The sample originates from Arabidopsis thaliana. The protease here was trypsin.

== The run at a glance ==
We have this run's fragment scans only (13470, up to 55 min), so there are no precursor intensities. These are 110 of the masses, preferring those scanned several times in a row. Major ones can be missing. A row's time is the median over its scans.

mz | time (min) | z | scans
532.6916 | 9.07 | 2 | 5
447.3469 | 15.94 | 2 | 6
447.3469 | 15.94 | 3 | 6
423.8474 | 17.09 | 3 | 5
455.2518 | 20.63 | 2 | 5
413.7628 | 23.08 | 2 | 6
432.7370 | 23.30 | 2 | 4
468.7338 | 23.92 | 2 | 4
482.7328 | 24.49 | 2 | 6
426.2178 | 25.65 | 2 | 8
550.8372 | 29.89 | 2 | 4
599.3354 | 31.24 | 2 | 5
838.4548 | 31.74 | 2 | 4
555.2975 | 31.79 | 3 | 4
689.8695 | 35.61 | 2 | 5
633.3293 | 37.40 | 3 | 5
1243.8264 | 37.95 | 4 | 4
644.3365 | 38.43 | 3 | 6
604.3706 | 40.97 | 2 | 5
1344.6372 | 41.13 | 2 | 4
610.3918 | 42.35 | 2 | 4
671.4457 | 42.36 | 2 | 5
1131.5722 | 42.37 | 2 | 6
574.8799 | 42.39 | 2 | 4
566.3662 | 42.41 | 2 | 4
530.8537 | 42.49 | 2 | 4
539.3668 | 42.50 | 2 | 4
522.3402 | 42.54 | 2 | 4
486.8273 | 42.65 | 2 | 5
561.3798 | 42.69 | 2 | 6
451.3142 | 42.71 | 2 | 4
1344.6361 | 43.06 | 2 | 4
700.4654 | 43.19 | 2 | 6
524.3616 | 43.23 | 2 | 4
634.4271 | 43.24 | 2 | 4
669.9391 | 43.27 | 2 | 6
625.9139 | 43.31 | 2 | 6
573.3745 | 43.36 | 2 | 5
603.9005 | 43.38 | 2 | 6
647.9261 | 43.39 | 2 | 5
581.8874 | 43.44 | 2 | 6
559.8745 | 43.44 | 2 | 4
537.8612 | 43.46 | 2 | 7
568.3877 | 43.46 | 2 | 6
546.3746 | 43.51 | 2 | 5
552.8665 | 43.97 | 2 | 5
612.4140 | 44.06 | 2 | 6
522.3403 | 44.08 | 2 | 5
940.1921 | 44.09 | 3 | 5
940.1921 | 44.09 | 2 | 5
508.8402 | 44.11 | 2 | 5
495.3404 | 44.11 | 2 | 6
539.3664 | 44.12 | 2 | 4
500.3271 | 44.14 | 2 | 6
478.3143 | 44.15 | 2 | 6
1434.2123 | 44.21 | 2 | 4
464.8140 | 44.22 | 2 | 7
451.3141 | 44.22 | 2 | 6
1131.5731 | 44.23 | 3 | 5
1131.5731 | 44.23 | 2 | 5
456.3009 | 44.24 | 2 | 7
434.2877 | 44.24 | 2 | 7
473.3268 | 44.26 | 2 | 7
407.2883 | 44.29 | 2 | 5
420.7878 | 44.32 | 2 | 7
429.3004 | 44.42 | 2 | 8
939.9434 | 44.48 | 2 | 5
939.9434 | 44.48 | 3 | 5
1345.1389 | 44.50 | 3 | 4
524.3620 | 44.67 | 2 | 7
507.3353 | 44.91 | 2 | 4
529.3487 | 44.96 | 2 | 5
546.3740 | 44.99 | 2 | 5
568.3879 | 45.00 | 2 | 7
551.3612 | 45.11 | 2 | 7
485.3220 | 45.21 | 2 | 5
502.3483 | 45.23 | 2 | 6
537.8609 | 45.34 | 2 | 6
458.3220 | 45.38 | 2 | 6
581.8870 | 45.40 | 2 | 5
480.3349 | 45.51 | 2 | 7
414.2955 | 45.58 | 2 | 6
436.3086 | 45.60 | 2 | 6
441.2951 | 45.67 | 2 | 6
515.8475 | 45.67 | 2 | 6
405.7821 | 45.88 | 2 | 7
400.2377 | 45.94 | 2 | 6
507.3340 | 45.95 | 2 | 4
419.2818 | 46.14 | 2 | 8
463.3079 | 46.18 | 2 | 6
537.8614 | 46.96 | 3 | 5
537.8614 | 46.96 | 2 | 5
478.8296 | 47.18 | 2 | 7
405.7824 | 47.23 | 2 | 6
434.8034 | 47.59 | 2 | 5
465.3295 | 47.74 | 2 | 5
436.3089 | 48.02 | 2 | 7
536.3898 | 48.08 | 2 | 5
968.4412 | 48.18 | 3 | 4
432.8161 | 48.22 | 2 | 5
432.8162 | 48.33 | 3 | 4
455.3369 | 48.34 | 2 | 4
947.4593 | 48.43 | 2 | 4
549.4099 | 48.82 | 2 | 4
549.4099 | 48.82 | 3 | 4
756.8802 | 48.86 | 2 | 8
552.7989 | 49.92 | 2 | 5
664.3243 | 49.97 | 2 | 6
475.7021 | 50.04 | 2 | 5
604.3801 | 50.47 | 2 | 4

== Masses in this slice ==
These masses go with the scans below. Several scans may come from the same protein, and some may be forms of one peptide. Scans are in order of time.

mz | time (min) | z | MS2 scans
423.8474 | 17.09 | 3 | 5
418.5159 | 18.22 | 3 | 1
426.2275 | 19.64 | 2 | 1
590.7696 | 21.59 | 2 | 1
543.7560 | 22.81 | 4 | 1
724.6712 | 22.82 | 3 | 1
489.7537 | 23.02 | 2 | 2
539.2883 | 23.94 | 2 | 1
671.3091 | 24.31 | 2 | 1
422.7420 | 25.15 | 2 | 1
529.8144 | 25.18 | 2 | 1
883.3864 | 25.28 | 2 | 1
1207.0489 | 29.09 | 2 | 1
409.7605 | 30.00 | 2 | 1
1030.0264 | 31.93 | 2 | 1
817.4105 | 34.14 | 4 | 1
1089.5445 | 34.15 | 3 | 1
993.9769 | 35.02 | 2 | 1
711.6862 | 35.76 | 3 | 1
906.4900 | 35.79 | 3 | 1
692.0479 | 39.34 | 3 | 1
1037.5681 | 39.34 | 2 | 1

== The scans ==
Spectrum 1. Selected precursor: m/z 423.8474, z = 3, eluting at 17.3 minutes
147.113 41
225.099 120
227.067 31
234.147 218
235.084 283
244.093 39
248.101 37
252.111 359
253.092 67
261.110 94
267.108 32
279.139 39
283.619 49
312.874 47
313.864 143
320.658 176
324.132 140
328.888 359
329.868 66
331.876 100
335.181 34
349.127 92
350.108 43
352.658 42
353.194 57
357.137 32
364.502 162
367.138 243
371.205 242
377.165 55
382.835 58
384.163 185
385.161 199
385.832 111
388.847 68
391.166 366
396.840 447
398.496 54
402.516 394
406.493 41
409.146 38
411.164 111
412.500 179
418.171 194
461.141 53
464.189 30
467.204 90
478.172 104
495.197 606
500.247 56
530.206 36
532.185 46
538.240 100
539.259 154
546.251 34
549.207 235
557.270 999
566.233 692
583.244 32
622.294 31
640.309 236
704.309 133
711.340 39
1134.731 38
Call: NHDQAM[Oxidation]GEHSK, secure, 99%
Assigned peaks: 557.270 y5 | 566.233 b5 | 495.197 b4 | 402.516 precursor-CH4SO 3+ | 252.111 b2 | 235.084 b2-NH3 | 367.138 b3 | 371.205 y3 | 640.309 y6-CH4SO | 549.207 b5-NH3 | 234.147 y2 | 418.171 precursor-NH3 3+ | 320.658 y6-CH4SO 2+ | 539.259 y5-H2O | 324.132 internal GEH | 704.309 y6 | 225.099 internal HS | 385.832 y10 3+ | 411.164 internal GEHS | 478.172 b4-NH3 | 538.240 a5 | 349.127 b3-H2O | 467.204 a4 | 253.092 internal HD | 353.194 y3-H2O | 500.247 y4 | 283.619 b5 2+ | 350.108 b3-NH3 | 352.658 y6 2+ | 147.113 y1 | 279.139 y5 2+ | 244.093 internal DQ | 248.101 b4 2+ | 357.137 b6 2+ | 267.108 internal EH

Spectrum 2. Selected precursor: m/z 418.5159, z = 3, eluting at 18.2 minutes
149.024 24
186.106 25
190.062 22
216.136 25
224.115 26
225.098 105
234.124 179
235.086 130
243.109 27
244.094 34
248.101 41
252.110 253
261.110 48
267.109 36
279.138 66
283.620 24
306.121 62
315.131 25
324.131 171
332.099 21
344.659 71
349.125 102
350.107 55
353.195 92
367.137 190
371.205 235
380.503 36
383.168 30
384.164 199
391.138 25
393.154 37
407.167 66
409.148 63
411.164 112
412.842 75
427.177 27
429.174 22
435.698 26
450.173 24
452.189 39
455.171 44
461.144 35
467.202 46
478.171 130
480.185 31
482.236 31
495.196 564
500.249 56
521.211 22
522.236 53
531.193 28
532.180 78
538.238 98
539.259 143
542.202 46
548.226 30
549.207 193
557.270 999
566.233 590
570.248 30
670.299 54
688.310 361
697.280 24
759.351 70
Relative to scan 1, this peptide measures about 15.99 Da lighter. The peaks in common include scan 1's b4, b4 2+, b5, b5 2+, y3, y4, y5 and y5 2+. Shifted by that mass, divided by the ion's charge: scan 1's y6 to 688.310, y6 2+ to 344.659, y10 3+ to 380.503.
Call: NHDQAMGEHSK, secure, 99%
Assigned peaks: 557.270 y5 | 566.233 b5 | 495.196 b4 | 688.310 y6 | 252.110 b2 | 371.205 y3 | 549.207 b5-NH3 | 367.137 b3 | 324.131 internal GEH | 539.259 y5-H2O | 235.086 b2-NH3 | 478.171 b4-NH3 | 411.164 internal GEHS | 225.098 internal HS | 349.125 b3-H2O | 538.238 a5 | 353.195 y3-H2O | 412.842 precursor-NH3 3+ | 344.659 y6 2+ | 759.351 y7 | 279.138 y5 2+ | 306.121 internal GEH-H2O | 500.249 y4 | 350.107 b3-NH3 | 670.299 y6-H2O | 467.202 a4 | 455.171 internal MGEH | 248.101 b4 2+ | 452.189 internal HDQA | 267.109 internal EH | 380.503 y10 3+ | 244.094 internal DQ | 482.236 y4-H2O | 570.248 y10 2+ | 548.226 b5-H2O | 224.115 a2 | 435.698 y8-NH3 2+ | 216.136 y2-H2O | 186.106 y3 2+ | 315.131 internal DQA | 697.280 b6 | 283.620 b5 2+

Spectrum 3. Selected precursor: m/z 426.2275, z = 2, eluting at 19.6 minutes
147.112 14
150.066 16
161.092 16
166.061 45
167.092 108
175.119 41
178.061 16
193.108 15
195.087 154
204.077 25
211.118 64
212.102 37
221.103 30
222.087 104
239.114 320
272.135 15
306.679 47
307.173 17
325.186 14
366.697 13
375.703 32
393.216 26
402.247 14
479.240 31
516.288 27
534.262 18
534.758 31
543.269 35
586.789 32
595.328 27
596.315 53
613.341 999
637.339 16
Call: THPNINR, secure, 99%
Assigned peaks: 613.341 y5 | 239.114 b2 | 211.118 a2 | 596.315 y5-NH3 | 175.119 y1 | 212.102 internal PN | 375.703 y6 2+ | 221.103 b2-H2O | 516.288 y4 | 307.173 y5 2+ | 272.135 y2-NH3 | 402.247 y3 | 325.186 internal PNI

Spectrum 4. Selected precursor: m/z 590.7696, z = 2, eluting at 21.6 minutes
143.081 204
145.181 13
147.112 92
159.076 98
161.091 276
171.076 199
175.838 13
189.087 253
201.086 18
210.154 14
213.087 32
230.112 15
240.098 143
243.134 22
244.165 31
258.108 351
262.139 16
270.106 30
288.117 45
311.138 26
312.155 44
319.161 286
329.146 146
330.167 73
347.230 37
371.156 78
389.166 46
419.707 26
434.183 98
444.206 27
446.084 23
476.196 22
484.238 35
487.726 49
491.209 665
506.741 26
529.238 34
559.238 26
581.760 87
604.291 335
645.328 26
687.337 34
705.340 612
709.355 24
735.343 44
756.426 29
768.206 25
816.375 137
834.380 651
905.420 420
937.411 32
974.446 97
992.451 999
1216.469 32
Call: STSAETIGDGDK, secure, 99%
Assigned peaks: 992.451 y10 | 491.209 y5 | 834.380 y8 | 705.340 y7 | 905.420 y9 | 258.108 b3-H2O | 604.291 y6 | 319.161 y3 | 161.091 a2 | 189.087 b2 | 171.076 b2-H2O | 329.146 b4-H2O | 816.375 y8-H2O | 434.183 y4 | 159.076 internal SA | 974.446 y10-H2O | 147.112 y1 | 581.760 precursor-H2O 2+ | 487.726 y10-H2O 2+ | 389.166 internal TSAE | 288.117 internal SAE | 270.106 internal SAE-H2O | 444.206 y9-H2O 2+ | 559.238 b6-H2O | 476.196 b5 | 201.086 internal AE | 262.139 y2

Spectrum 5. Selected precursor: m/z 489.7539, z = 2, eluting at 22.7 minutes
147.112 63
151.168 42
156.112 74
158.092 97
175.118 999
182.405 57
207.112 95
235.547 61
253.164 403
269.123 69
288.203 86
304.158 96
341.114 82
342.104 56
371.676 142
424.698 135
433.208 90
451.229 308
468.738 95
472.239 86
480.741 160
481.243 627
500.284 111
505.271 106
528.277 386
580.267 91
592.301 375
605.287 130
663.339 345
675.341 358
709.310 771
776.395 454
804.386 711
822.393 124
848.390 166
Call: LREEFER, secure, 99%
Assigned peaks: 175.118 y1 | 709.310 y5 | 804.386 b6 | 481.243 precursor-NH3 2+ | 253.164 b2-NH3 | 528.277 b4 | 675.341 b5 | 451.229 y3 | 848.390 y6-NH3 | 480.741 precursor-H2O 2+ | 424.698 y6-NH3 2+ | 158.092 y1-NH3 | 304.158 y2 | 580.267 y4 | 433.208 y6 2+

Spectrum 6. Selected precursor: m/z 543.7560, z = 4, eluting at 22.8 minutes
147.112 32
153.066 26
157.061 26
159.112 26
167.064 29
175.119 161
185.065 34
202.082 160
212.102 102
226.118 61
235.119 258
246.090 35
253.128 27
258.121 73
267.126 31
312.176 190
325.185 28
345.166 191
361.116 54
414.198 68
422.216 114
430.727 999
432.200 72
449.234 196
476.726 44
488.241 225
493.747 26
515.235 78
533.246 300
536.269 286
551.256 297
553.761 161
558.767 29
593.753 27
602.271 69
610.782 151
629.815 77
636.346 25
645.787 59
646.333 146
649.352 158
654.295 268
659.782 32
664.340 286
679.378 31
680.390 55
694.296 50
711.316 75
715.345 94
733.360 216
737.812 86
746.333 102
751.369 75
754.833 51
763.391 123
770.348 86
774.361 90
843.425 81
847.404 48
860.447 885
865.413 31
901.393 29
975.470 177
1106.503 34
Call: HPQSTLSNSNMDPNLSHHR, secure, 99%
Assigned peaks: 430.727 y7 2+ | 860.447 y7 | 533.246 b5-H2O | 551.256 b5 | 536.269 y4 | 664.340 b6 | 654.295 y11 2+ | 235.119 b2 | 488.241 y8 2+ | 733.360 b7-H2O | 449.234 y3 | 345.166 b3-H2O | 312.176 y2 | 975.470 y8 | 175.119 y1 | 553.761 y9 2+ | 202.082 internal SN | 649.352 y5 | 610.782 y10 2+ | 646.333 b6-H2O | 763.391 y6 | 422.216 y7-NH3 2+ | 212.102 internal PN | 843.425 y7-NH3 | 711.316 y12 2+ | 751.369 b7 | 432.200 b4-H2O | 602.271 y10-NH3 2+ | 414.198 internal PQST | 226.118 internal PQ | 645.787 y11-NH3 2+ | 361.116 internal NMD | 754.833 y13 2+ | 847.404 b8-H2O | 476.726 b9 2+ | 246.090 internal NM | 1106.503 y9 | 865.413 b8 | 267.126 b5-H2O 2+ | 325.185 internal PNL | 636.346 a6

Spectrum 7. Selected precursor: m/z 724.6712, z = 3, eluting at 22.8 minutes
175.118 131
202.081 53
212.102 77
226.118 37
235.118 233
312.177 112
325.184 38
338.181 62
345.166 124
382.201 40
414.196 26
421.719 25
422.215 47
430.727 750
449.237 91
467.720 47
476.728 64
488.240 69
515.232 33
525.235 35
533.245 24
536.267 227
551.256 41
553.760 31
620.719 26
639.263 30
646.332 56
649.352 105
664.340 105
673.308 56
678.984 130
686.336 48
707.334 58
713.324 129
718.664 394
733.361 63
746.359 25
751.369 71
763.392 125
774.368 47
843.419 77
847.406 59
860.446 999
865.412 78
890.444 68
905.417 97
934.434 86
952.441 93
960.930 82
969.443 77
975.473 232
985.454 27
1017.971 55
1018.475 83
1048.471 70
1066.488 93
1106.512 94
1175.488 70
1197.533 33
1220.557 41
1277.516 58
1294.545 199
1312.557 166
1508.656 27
Same neutral mass as scan 6, in a different charge state and at about the same time. The peaks in common include that scan's y5, y6, y7, y7 2+, y8, y8 2+, y9 and y9 2+.
Call: HPQSTLSNSNMDPNLSHHR, secure, 99%
Assigned peaks: 860.446 y7 | 430.727 y7 2+ | 718.664 precursor-H2O 3+ | 235.118 b2 | 975.473 y8 | 536.267 y4 | 1294.545 b12-H2O | 1312.557 b12 | 175.118 y1 | 678.984 y18 3+ | 763.392 y6 | 345.166 b3-H2O | 312.177 y2 | 664.340 b6 | 649.352 y5 | 905.417 y16 2+ | 1106.512 y9 | 1066.488 b10 | 952.441 b9 | 449.237 y3 | 934.434 b9-H2O | 1018.475 y18 2+ isotope | 960.930 y17-NH3 2+ | 865.412 b8 | 969.443 y17 2+ | 212.102 internal PN | 843.419 y7-NH3 | 751.369 b7 | 1048.471 b10-H2O | 488.240 y8 2+ | 476.728 b9 2+ | 733.361 b7-H2O | 338.181 internal LSH | 847.406 b8-H2O | 646.332 b6-H2O | 1017.971 y18 2+ | 202.081 internal SN | 686.336 internal PNLSHH | 467.720 b9-H2O 2+ | 422.215 y7-NH3 2+ | 1220.557 y10 | 551.256 b5 | 382.201 y6 2+ | 325.184 internal PNL | 226.118 internal PQ | 525.235 b10-NH3 2+ | 1197.533 b11 | 553.760 y9 2+ | 1508.656 y13 | 414.196 internal PQST | 421.719 y7-H2O 2+ | 533.245 b5-H2O

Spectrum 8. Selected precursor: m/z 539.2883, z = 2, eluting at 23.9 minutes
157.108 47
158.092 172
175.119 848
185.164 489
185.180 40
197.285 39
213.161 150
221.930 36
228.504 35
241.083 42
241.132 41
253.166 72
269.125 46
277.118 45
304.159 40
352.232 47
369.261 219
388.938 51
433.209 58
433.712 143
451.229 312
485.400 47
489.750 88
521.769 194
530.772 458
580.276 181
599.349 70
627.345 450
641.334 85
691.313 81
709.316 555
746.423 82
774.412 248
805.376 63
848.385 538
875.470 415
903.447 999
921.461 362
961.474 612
Compared with scan 5, the neutral mass is about 99.07 Da heavier. Recurring here: scan 5's y1, y2, y3, y4, y5 and y6 2+. Shifted by that mass: scan 5's b4 to 627.345 (b5 here), b5 to 774.412 (b6 here), b6 to 903.447 (b7 here).
Call: VLREEFER, secure, 99%
Assigned peaks: 903.447 b7 | 175.119 y1 | 961.474 y7-NH3 | 709.316 y5 | 848.385 y6-NH3 | 185.164 a2 | 530.772 precursor-NH3 2+ | 627.345 b5 | 451.229 y3 | 774.412 b6 | 369.261 b3 | 580.276 y4 | 158.092 y1-NH3 | 213.161 b2 | 489.750 y7 2+ | 746.423 a6 | 691.313 y5-H2O | 599.349 a5 | 433.209 y6 2+ | 352.232 b3-NH3 | 157.108 y1-H2O | 277.118 internal EF | 304.159 y2

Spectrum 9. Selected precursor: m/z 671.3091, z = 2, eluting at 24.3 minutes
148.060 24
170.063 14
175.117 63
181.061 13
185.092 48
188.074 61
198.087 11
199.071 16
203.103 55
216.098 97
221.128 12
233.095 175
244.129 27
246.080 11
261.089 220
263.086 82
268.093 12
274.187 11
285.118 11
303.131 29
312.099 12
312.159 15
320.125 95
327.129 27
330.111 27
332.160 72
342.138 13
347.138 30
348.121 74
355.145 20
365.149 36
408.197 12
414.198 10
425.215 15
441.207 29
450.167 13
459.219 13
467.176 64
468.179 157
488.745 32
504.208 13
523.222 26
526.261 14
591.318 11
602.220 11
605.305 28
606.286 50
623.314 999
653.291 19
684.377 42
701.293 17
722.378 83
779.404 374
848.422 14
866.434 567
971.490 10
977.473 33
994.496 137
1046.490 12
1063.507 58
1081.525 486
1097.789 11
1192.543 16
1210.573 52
Call: MESQSGVPTSYR, secure, 99%
Assigned peaks: 623.314 y5 | 866.434 y8 | 1081.525 y10 | 779.404 y7 | 261.089 b2 | 233.095 a2 | 994.496 y9 | 216.098 internal SQ | 320.125 a3 | 722.378 y6 | 348.121 b3 | 175.117 y1 | 1063.507 y10-H2O | 1210.573 y11 | 606.286 y5-NH3 | 977.473 y9-NH3 | 488.745 y9-H2O 2+ | 303.131 internal SQS | 605.305 y5-H2O | 244.129 internal SGV | 330.111 b3-H2O | 701.293 b7-H2O | 425.215 y3 | 848.422 y8-H2O | 526.261 y4 | 285.118 internal SQS-H2O | 198.087 internal SQ-H2O | 602.220 b6-H2O

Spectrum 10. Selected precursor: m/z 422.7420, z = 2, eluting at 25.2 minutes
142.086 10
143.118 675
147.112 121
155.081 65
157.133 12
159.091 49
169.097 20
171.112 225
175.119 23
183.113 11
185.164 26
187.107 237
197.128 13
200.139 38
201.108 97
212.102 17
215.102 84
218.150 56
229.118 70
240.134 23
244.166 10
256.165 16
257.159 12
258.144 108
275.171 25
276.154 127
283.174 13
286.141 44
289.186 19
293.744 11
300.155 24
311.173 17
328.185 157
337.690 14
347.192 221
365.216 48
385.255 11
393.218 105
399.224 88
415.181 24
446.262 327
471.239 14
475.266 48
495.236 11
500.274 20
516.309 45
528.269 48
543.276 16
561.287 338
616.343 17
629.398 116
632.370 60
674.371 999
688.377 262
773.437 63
Call: GLLDGLEK, favoured, 75%
Assigned peaks: 674.371 y6 | 143.118 a2 | 561.287 y5 | 446.262 y4 | 171.112 b2 | 276.154 y2 | 147.112 y1 | 258.144 y2-H2O | 399.224 b4 | 229.118 internal LD | 286.141 internal LDG | 415.181 internal DGLE | 300.155 internal GLE | 543.276 y5-H2O | 337.690 y6 2+

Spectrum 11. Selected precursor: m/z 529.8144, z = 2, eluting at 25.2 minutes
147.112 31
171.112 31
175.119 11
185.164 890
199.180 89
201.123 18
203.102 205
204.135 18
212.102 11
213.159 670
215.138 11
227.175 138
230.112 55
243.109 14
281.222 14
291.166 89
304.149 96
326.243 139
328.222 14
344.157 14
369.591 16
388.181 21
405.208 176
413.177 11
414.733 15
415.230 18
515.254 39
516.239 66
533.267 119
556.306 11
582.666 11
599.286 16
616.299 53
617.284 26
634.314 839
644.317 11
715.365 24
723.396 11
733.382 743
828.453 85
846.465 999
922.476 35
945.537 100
Call: LVIVTQNSGK, secure, 99%
Assigned peaks: 846.465 y8 | 185.164 a2 | 634.314 y6 | 733.382 y7 | 213.159 b2 | 405.208 y4 | 326.243 b3 | 533.267 y5 | 945.537 y9 | 291.166 y3 | 828.453 y8-H2O | 516.239 y5-NH3 | 230.112 internal TQ | 616.299 y6-H2O | 515.254 y5-H2O | 147.112 y1 | 617.284 y6-NH3 | 715.365 y7-H2O | 388.181 y4-NH3 | 204.135 y2 | 201.123 internal VT | 414.733 y8-H2O 2+ | 243.109 internal QN | 344.157 internal TQN | 212.102 internal TQ-H2O

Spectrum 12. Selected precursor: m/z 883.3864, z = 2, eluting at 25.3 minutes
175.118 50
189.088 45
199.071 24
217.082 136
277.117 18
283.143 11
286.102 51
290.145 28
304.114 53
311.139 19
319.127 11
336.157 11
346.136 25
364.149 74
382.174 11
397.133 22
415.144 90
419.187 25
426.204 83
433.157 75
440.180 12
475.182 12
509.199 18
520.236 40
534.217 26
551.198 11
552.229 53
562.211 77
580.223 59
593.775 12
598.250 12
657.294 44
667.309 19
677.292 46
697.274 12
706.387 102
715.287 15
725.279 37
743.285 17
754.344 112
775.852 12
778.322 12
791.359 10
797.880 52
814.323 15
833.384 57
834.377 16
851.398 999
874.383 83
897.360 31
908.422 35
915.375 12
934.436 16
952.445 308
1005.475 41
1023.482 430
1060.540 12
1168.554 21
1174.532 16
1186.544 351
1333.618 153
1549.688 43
Call: SESEFYATPPHTEDR, secure, 99%
Assigned peaks: 851.398 y7 | 1023.482 y9 | 1186.544 y10 | 952.445 y8 | 1333.618 y11 | 217.082 b2 | 754.344 y6 | 415.144 b4-H2O | 426.204 y7 2+ | 874.383 precursor-H2O 2+ | 562.211 b5-H2O | 433.157 b4 | 364.149 internal SEF | 580.223 b5 | 833.384 y7-H2O | 304.114 b3 | 552.229 a5 | 286.102 b3-H2O | 175.118 y1 | 677.292 internal PPHTED | 189.088 a2 | 657.294 y5 | 1549.688 y13 | 1005.475 y9-H2O | 520.236 y4 | 725.279 b6-H2O | 897.360 b8-H2O | 290.145 y2 | 419.187 y3 | 346.136 internal SEF-H2O | 199.071 b2-H2O | 311.139 internal FY | 667.309 y11 2+ | 277.117 internal EF | 743.285 b6 | 834.377 y7-NH3 | 934.436 y8-H2O | 814.323 b7 | 715.287 a6 | 915.375 b8 | 440.180 internal EFY | 593.775 y10 2+ | 283.143 internal FY-CO | 382.174 internal FYA

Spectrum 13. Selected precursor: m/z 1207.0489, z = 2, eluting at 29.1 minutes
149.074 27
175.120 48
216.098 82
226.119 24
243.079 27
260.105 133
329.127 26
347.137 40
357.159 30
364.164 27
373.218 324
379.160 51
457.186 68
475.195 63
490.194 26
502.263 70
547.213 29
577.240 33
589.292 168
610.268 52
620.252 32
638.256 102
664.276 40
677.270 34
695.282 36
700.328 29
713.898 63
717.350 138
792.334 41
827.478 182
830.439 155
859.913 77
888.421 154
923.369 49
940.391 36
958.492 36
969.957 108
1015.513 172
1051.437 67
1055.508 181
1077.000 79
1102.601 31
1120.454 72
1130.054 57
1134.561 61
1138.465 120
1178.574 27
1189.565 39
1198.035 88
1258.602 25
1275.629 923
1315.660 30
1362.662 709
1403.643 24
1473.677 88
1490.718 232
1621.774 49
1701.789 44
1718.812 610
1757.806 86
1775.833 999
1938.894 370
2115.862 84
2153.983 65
Call: MQSQYGPMQSPYGQLQSEPTR, secure, 99%
Assigned peaks: 1775.833 y16 | 1275.629 y11 | 1362.662 y12 | 1718.812 y15 | 1938.894 y17 | 373.218 y3 | 1490.718 y13 | 1015.513 y9 | 589.292 y5 | 830.439 y7 | 888.421 y16 2+ | 717.350 y6 | 260.105 b2 | 1138.465 b10 | 969.957 y17 2+ | 638.256 b5 | 1198.035 precursor-H2O 2+ | 216.098 internal QS | 859.913 y15 2+ | 1120.454 b10-H2O | 502.263 y4 | 457.186 b4-H2O | 1051.437 b9 | 2153.983 y19 | 475.195 b4 | 610.268 a5 | 379.160 internal SQY | 923.369 b8 | 175.120 y1 | 1701.789 y15-NH3 | 792.334 b7 | 347.137 b3 | 695.282 b6 | 958.492 y8 | 677.270 b6-H2O | 620.252 b5-H2O | 357.159 internal PMQ | 700.328 y6-NH3 | 1178.574 y10 | 243.079 b2-NH3 | 329.127 b3-H2O | 1258.602 y11-NH3

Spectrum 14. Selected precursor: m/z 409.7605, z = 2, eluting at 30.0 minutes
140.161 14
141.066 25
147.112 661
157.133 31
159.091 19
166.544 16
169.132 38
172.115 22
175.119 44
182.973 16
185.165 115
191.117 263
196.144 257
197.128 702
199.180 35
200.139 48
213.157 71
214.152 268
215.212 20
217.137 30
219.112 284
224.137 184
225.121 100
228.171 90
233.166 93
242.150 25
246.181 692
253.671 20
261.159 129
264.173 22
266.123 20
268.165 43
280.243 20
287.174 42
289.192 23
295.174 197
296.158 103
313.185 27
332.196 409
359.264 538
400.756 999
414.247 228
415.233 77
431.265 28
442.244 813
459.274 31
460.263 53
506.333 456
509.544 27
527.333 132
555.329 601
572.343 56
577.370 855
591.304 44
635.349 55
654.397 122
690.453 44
Call: QLAFIVK, secure, 99%
Assigned peaks: 400.756 precursor-H2O 2+ | 577.370 y5 | 442.244 b4-H2O | 246.181 y2 | 147.112 y1 | 555.329 b5-H2O | 359.264 y3 | 506.333 y4 | 332.196 internal LAF | 219.112 internal AF | 214.152 a2 | 191.117 internal AF-CO | 295.174 b3-H2O | 224.137 b2-H2O | 261.159 internal FI | 654.397 b6-H2O | 296.158 b3-NH3 | 225.121 b2-NH3 | 233.166 internal FI-CO | 228.171 y2-H2O | 690.453 y6 | 431.265 internal AFIV | 313.185 b3 | 242.150 b2 | 289.192 y5 2+ | 253.671 y4 2+

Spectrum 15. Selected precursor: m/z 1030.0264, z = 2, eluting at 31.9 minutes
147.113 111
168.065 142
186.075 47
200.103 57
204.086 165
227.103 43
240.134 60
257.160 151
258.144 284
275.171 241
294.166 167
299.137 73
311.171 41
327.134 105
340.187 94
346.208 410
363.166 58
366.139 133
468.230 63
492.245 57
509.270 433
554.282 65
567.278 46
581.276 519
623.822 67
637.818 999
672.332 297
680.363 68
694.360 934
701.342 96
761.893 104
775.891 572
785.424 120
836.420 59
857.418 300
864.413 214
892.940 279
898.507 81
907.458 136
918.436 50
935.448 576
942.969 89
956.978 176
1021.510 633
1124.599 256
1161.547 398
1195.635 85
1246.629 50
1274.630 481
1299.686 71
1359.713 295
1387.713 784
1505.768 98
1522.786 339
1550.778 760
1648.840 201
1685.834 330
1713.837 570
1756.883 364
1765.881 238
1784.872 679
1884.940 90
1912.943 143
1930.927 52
Call: not identified

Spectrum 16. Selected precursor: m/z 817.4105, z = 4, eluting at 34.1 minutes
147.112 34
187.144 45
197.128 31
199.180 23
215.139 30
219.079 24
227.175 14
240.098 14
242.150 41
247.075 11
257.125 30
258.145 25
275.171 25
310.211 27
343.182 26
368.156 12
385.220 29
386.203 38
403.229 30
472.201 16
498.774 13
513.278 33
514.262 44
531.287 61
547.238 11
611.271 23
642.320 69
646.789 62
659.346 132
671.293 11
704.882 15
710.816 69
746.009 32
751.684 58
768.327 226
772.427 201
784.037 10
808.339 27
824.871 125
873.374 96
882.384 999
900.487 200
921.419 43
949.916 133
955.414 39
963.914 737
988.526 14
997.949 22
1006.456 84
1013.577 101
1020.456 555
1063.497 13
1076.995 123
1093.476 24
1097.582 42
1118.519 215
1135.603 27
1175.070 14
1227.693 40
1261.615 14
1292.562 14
Call: DMLSHSHIGDQAQDLDYLITLQLQQQQK, secure, 99%
Assigned peaks: 882.384 b16 2+ | 963.914 b17 2+ | 1020.456 b18 2+ | 768.327 b14 2+ | 1118.519 b20-H2O 2+ | 772.427 y6 | 900.487 y7 | 659.346 y5 | 824.871 b15 2+ | 1076.995 b19 2+ | 1013.577 y8 | 873.374 b16-H2O 2+ | 710.816 b13 2+ | 642.320 y5-NH3 | 646.789 b12 2+ | 531.287 y4 | 187.144 internal IT-CO | 514.262 y4-NH3 | 921.419 b8 | 1097.582 y9-NH3 | 242.150 internal LQ | 1227.693 y10 | 955.414 b17-NH3 2+ | 386.203 y3-NH3 | 147.112 y1 | 513.278 y4-H2O | 197.128 internal IT-H2O | 215.139 internal IT | 403.229 y3 | 257.125 internal QQ | 385.220 y3-H2O | 808.339 b7 | 258.145 y2-NH3 | 275.171 y2 | 1093.476 b10 | 219.079 a2 | 199.180 internal LI-CO | 611.271 b11 2+ | 472.201 internal QDLD | 1175.070 b21-H2O 2+ | 227.175 internal LI | 1292.562 b12 | 498.774 y8-NH3 2+ | 547.238 b10 2+ | 247.075 b2

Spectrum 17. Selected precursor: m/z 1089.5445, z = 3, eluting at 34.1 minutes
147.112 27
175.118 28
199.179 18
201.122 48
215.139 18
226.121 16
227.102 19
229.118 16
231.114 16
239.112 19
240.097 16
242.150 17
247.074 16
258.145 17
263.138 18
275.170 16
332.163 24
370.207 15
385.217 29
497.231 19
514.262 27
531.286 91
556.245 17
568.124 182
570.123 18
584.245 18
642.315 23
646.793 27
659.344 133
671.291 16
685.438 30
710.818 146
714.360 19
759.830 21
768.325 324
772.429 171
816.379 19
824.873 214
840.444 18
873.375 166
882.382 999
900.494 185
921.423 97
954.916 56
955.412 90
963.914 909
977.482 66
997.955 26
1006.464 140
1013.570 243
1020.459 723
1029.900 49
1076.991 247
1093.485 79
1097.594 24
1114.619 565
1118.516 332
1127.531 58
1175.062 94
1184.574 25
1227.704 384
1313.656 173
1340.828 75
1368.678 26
Same neutral mass as scan 16, in a different charge state and at about the same time. Recurring here: scan 16's y1, y2, y4, y5, y6, y7, y8 and y10.
Call: DMLSHSHIGDQAQDLDYLITLQLQQQQK, secure, 99%
Assigned peaks: 882.382 b16 2+ | 963.914 b17 2+ | 1020.459 b18 2+ | 1114.619 y9 | 1227.704 y10 | 1118.516 b20-H2O 2+ | 768.325 b14 2+ | 1076.991 b19 2+ | 1013.570 y8 | 824.873 b15 2+ | 900.494 y7 | 772.429 y6 | 873.375 b16-H2O 2+ | 710.818 b13 2+ | 659.344 y5 | 921.423 b8 | 1175.062 b21-H2O 2+ | 531.286 y4 | 955.412 b17-NH3 2+ | 1093.485 b10 | 1127.531 b20 2+ | 954.916 b17-H2O 2+ | 201.122 internal LS | 385.217 y3-H2O | 646.793 b12 2+ | 147.112 y1 | 514.262 y4-NH3 | 1368.678 b24 2+ | 332.163 a3 | 1097.594 y9-NH3 | 642.315 y5-NH3 | 759.830 b14-NH3 2+ | 584.245 b5 | 215.139 internal IT | 242.150 internal LQ | 258.145 y2-NH3 | 671.291 b6 | 229.118 internal DL | 247.074 b2 | 275.170 y2 | 370.207 internal QLQ

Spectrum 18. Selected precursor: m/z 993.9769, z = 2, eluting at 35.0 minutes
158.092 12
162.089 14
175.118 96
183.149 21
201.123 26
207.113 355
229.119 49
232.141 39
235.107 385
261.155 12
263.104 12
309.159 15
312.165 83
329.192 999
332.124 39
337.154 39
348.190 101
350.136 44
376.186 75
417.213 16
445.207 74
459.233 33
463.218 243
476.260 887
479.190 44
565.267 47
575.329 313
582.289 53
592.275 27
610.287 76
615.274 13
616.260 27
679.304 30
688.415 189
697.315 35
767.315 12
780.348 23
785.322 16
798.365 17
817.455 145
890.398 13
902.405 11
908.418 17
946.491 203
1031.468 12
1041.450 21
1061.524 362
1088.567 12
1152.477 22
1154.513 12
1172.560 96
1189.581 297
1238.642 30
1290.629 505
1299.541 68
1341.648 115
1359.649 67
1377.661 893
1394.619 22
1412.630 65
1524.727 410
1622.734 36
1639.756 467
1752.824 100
Call: SFLDFSTQDEEIVFPGR, secure, 99%
Assigned peaks: 329.192 y3 | 1377.661 y12 | 476.260 y4 | 1290.629 y11 | 1639.756 y14 | 1524.727 y13 | 235.107 b2 | 1061.524 y9 | 207.113 a2 | 575.329 y5 | 1189.581 y10 | 463.218 b4 | 946.491 y8 | 688.415 y6 | 817.455 y7 | 348.190 b3 | 1172.560 y10-NH3 | 175.118 y1 | 312.165 y3-NH3 | 610.287 b5 | 376.186 internal FLD | 445.207 b4-H2O | 1299.541 b11 | 1359.649 y12-H2O | 1412.630 b12 | 582.289 a5 | 229.119 internal LD | 350.136 internal DFS | 232.141 y2 | 332.124 internal DFS-H2O | 1622.734 y14-NH3 | 697.315 b6 | 459.233 y4-NH3 | 679.304 b6-H2O | 592.275 b5-H2O | 201.123 internal LD-CO | 780.348 b7-H2O | 1394.619 b12-H2O | 1152.477 b10-H2O | 1041.450 b9 | 908.418 b8-H2O | 798.365 b7 | 263.104 internal DF | 158.092 y1-NH3

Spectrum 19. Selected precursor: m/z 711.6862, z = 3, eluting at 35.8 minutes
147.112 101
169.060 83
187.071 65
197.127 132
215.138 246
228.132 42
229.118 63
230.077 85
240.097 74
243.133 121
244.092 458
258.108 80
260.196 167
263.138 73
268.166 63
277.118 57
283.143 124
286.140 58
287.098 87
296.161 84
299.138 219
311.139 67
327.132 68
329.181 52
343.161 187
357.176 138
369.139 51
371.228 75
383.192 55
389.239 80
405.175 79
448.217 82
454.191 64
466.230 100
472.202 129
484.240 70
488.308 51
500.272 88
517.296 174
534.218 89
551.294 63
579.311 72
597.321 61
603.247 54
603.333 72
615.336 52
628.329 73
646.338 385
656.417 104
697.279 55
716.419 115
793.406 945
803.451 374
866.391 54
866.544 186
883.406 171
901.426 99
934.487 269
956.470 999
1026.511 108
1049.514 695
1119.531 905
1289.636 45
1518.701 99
Call: ELASTINDGLYYFEQELK, secure, 99%
Assigned peaks: 956.470 y7 | 793.406 y6 | 1119.531 y8 | 646.338 y5 | 215.138 a2 | 299.138 internal YY-CO | 343.161 internal IND | 517.296 y4 | 883.406 b9-H2O | 260.196 y2 | 283.143 internal YF-CO | 243.133 b2 | 147.112 y1 | 1518.701 y12 | 901.426 b9 | 534.218 internal FEQE | 500.272 y4-NH3 | 287.098 internal NDG | 230.077 internal ND | 296.161 b3-H2O | 258.108 internal EQ | 389.239 y3 | 405.175 internal FEQ | 371.228 y3-H2O | 240.097 internal EQ-H2O | 628.329 y5-H2O | 484.240 b5-H2O | 327.132 internal YY | 311.139 internal YF | 597.321 b6-H2O | 286.140 internal DGL | 277.118 internal FE | 383.192 b4-H2O | 603.247 internal YYFE | 329.181 internal TIN | 615.336 b6 | 1289.636 y10 | 228.132 internal IN

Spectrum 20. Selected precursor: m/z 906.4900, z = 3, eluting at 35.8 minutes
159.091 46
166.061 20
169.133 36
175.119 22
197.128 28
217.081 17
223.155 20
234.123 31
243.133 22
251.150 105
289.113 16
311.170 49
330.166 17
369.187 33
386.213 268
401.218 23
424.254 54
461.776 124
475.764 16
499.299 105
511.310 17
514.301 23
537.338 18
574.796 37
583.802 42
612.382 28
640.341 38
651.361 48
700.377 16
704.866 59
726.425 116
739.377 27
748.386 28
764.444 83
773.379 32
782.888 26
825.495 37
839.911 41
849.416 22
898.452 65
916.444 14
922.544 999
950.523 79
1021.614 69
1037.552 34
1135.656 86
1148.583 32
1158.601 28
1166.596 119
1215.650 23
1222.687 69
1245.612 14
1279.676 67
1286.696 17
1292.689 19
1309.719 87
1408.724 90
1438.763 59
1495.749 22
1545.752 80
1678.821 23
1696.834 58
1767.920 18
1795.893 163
Call: LHPFGVLWSELESSNVPVNLLPNR, probable, 90%
Assigned peaks: 922.544 y8 | 386.213 y3 | 1795.893 b16 | 461.776 y8 2+ | 1166.596 b10 | 726.425 y6 | 499.299 y4 | 251.150 b2 | 1408.724 b12 | 1309.719 y12 | 1135.656 y10 | 764.444 b7 | 950.523 b8 | 1021.614 y9 | 1222.687 y11 | 1279.676 b11 | 898.452 b16 2+ | 704.866 b12 2+ | 1438.763 y13 | 1696.834 b15 | 424.254 internal PVNL | 311.170 internal NVP | 651.361 b6 | 159.091 W immonium | 583.802 b10 2+ | 839.911 b15-H2O 2+ | 640.341 b11 2+ | 574.796 b10-H2O 2+ | 825.495 y7 | 169.133 internal VP-CO | 1037.552 b9 | 369.187 y3-NH3 | 1148.583 b10-H2O | 748.386 b13 2+ | 197.128 internal VP | 612.382 y5 | 739.377 b13-H2O 2+ | 782.888 b14-H2O 2+ | 401.218 internal PFGV | 1678.821 b15-H2O | 514.301 internal PFGVL | 243.133 internal EL | 1495.749 b13 | 175.119 y1 | 223.155 a2 | 1292.689 y12-NH3 | 537.338 internal PVNLL | 1767.920 y16 | 217.081 internal SE | 511.310 y9 2+ | 330.166 internal SEL | 475.764 b8 2+ | 700.377 internal PFGVLW | 289.113 internal SSN

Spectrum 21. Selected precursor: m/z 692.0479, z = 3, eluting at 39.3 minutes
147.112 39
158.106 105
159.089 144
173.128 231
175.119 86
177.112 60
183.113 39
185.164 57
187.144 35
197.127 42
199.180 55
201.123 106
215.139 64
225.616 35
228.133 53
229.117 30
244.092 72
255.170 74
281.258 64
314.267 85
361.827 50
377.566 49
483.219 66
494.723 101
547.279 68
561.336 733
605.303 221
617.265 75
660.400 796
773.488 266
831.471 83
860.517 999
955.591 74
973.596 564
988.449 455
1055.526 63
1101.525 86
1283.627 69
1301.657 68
Call: SASGWQVSNALISLVSSVLR, probable, 90%
Assigned peaks: 860.517 y8 | 660.400 y6 | 561.336 y5 | 973.596 y9 | 988.449 b10 | 773.488 y7 | 173.128 internal IS-CO | 159.089 W immonium | 201.123 internal IS | 1101.525 b11 | 175.119 y1 | 617.265 b6 | 955.591 y9-H2O | 1283.627 b13-H2O | 1301.657 b13 | 228.133 internal QV | 183.113 internal IS-H2O

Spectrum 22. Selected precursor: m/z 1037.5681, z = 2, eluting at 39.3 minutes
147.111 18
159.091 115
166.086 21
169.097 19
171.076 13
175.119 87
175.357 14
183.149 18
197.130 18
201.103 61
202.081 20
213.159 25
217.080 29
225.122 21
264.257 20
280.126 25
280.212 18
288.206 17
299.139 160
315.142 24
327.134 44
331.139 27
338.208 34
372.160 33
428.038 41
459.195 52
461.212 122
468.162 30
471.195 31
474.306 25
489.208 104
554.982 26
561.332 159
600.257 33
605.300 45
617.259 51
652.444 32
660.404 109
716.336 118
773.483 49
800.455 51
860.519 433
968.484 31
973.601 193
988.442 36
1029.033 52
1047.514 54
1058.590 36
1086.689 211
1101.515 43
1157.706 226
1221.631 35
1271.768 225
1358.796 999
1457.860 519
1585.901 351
The same neutral mass as scan 21, in a different charge state and at about the same time. The peaks in common include scan 21's b10, b11, y1, y5, y6, y7, y8 and y9.
Call: SASGWQVSNALISLVSSVLR, secure, 99%
Assigned peaks: 1358.796 y13 | 1457.860 y14 | 860.519 y8 | 1585.901 y15 | 1157.706 y11 | 1271.768 y12 | 1086.689 y10 | 973.601 y9 | 561.332 y5 | 461.212 a5 | 716.336 b7 | 159.091 W immonium | 660.404 y6 | 489.208 b5 | 175.119 y1 | 459.195 internal SGWQ | 617.259 b6 | 773.483 y7 | 1101.515 b11 | 988.442 b10 | 471.195 b5-H2O | 331.139 internal SGW | 474.306 y4 | 213.159 internal LV | 315.142 internal WQ | 202.081 internal SN | 288.206 y2

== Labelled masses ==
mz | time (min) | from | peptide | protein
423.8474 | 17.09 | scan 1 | NHDQAM[Oxidation]GEHSK | URT1
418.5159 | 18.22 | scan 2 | NHDQAMGEHSK | URT1
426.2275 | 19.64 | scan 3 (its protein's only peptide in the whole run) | THPNINR | At5g05010 (rests on one peptide)
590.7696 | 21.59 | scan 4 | STSAETIGDGDK | LARP1A
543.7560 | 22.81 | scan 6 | HPQSTLSNSNMDPNLSHHR | URT1
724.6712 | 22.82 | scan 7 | HPQSTLSNSNMDPNLSHHR | URT1
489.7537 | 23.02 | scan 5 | LREEFER | URT1 (or a close relative)
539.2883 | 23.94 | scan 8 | VLREEFER | URT1
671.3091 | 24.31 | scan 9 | MESQSGVPTSYR | GYF domain-containing protein (F4I983)
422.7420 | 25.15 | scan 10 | GLLDGLEK (uncertain) | -
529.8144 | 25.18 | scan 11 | LVIVTQNSGK | LARP1A
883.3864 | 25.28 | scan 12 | SESEFYATPPHTEDR | GYF domain-containing protein (F4I983)
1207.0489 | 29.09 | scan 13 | MQSQYGPMQSPYGQLQSEPTR | GYF domain-containing protein (F4I983)
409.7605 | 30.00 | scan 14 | QLAFIVK | URT1
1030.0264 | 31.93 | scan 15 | unknown | -
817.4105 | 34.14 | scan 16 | DMLSHSHIGDQAQDLDYLITLQLQQQQK | GYF domain-containing protein (F4I983)
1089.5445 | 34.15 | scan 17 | DMLSHSHIGDQAQDLDYLITLQLQQQQK | GYF domain-containing protein (F4I983)
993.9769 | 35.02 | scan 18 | SFLDFSTQDEEIVFPGR | GYF domain-containing protein (F4I983)
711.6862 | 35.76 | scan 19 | ELASTINDGLYYFEQELK | LARP1A
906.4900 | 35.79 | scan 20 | LHPFGVLWSELESSNVPVNLLPNR | GYF domain-containing protein (F4I983)
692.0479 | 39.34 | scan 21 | SASGWQVSNALISLVSSVLR | RUK
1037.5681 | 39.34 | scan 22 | SASGWQVSNALISLVSSVLR | RUK

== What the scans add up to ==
- Scans 1, 2, 5, 6, 7, 8 and 14: 5 peptides of UTP:RNA uridylyltransferase 1 (URT1, O64642). These scans cover residues 189-207, 268-278, 574-580 and 727-734 of its 764 residues. 1 of the peptides could also come from a close relative.
- Scans 4, 11 and 19: 3 peptides of La-related protein 1A (LARP1A, Q940X9). These scans cover residues 365-376, 483-492 and 509-526 of its 826 residues.
- Scans 9, 12, 13, 16, 17, 18 and 20: 6 peptides of GYF domain-containing protein (At1g24300, F4I983). These scans cover residues 212-223, 599-630, 675-698, 767-794 and 932-952 of its 1495 residues.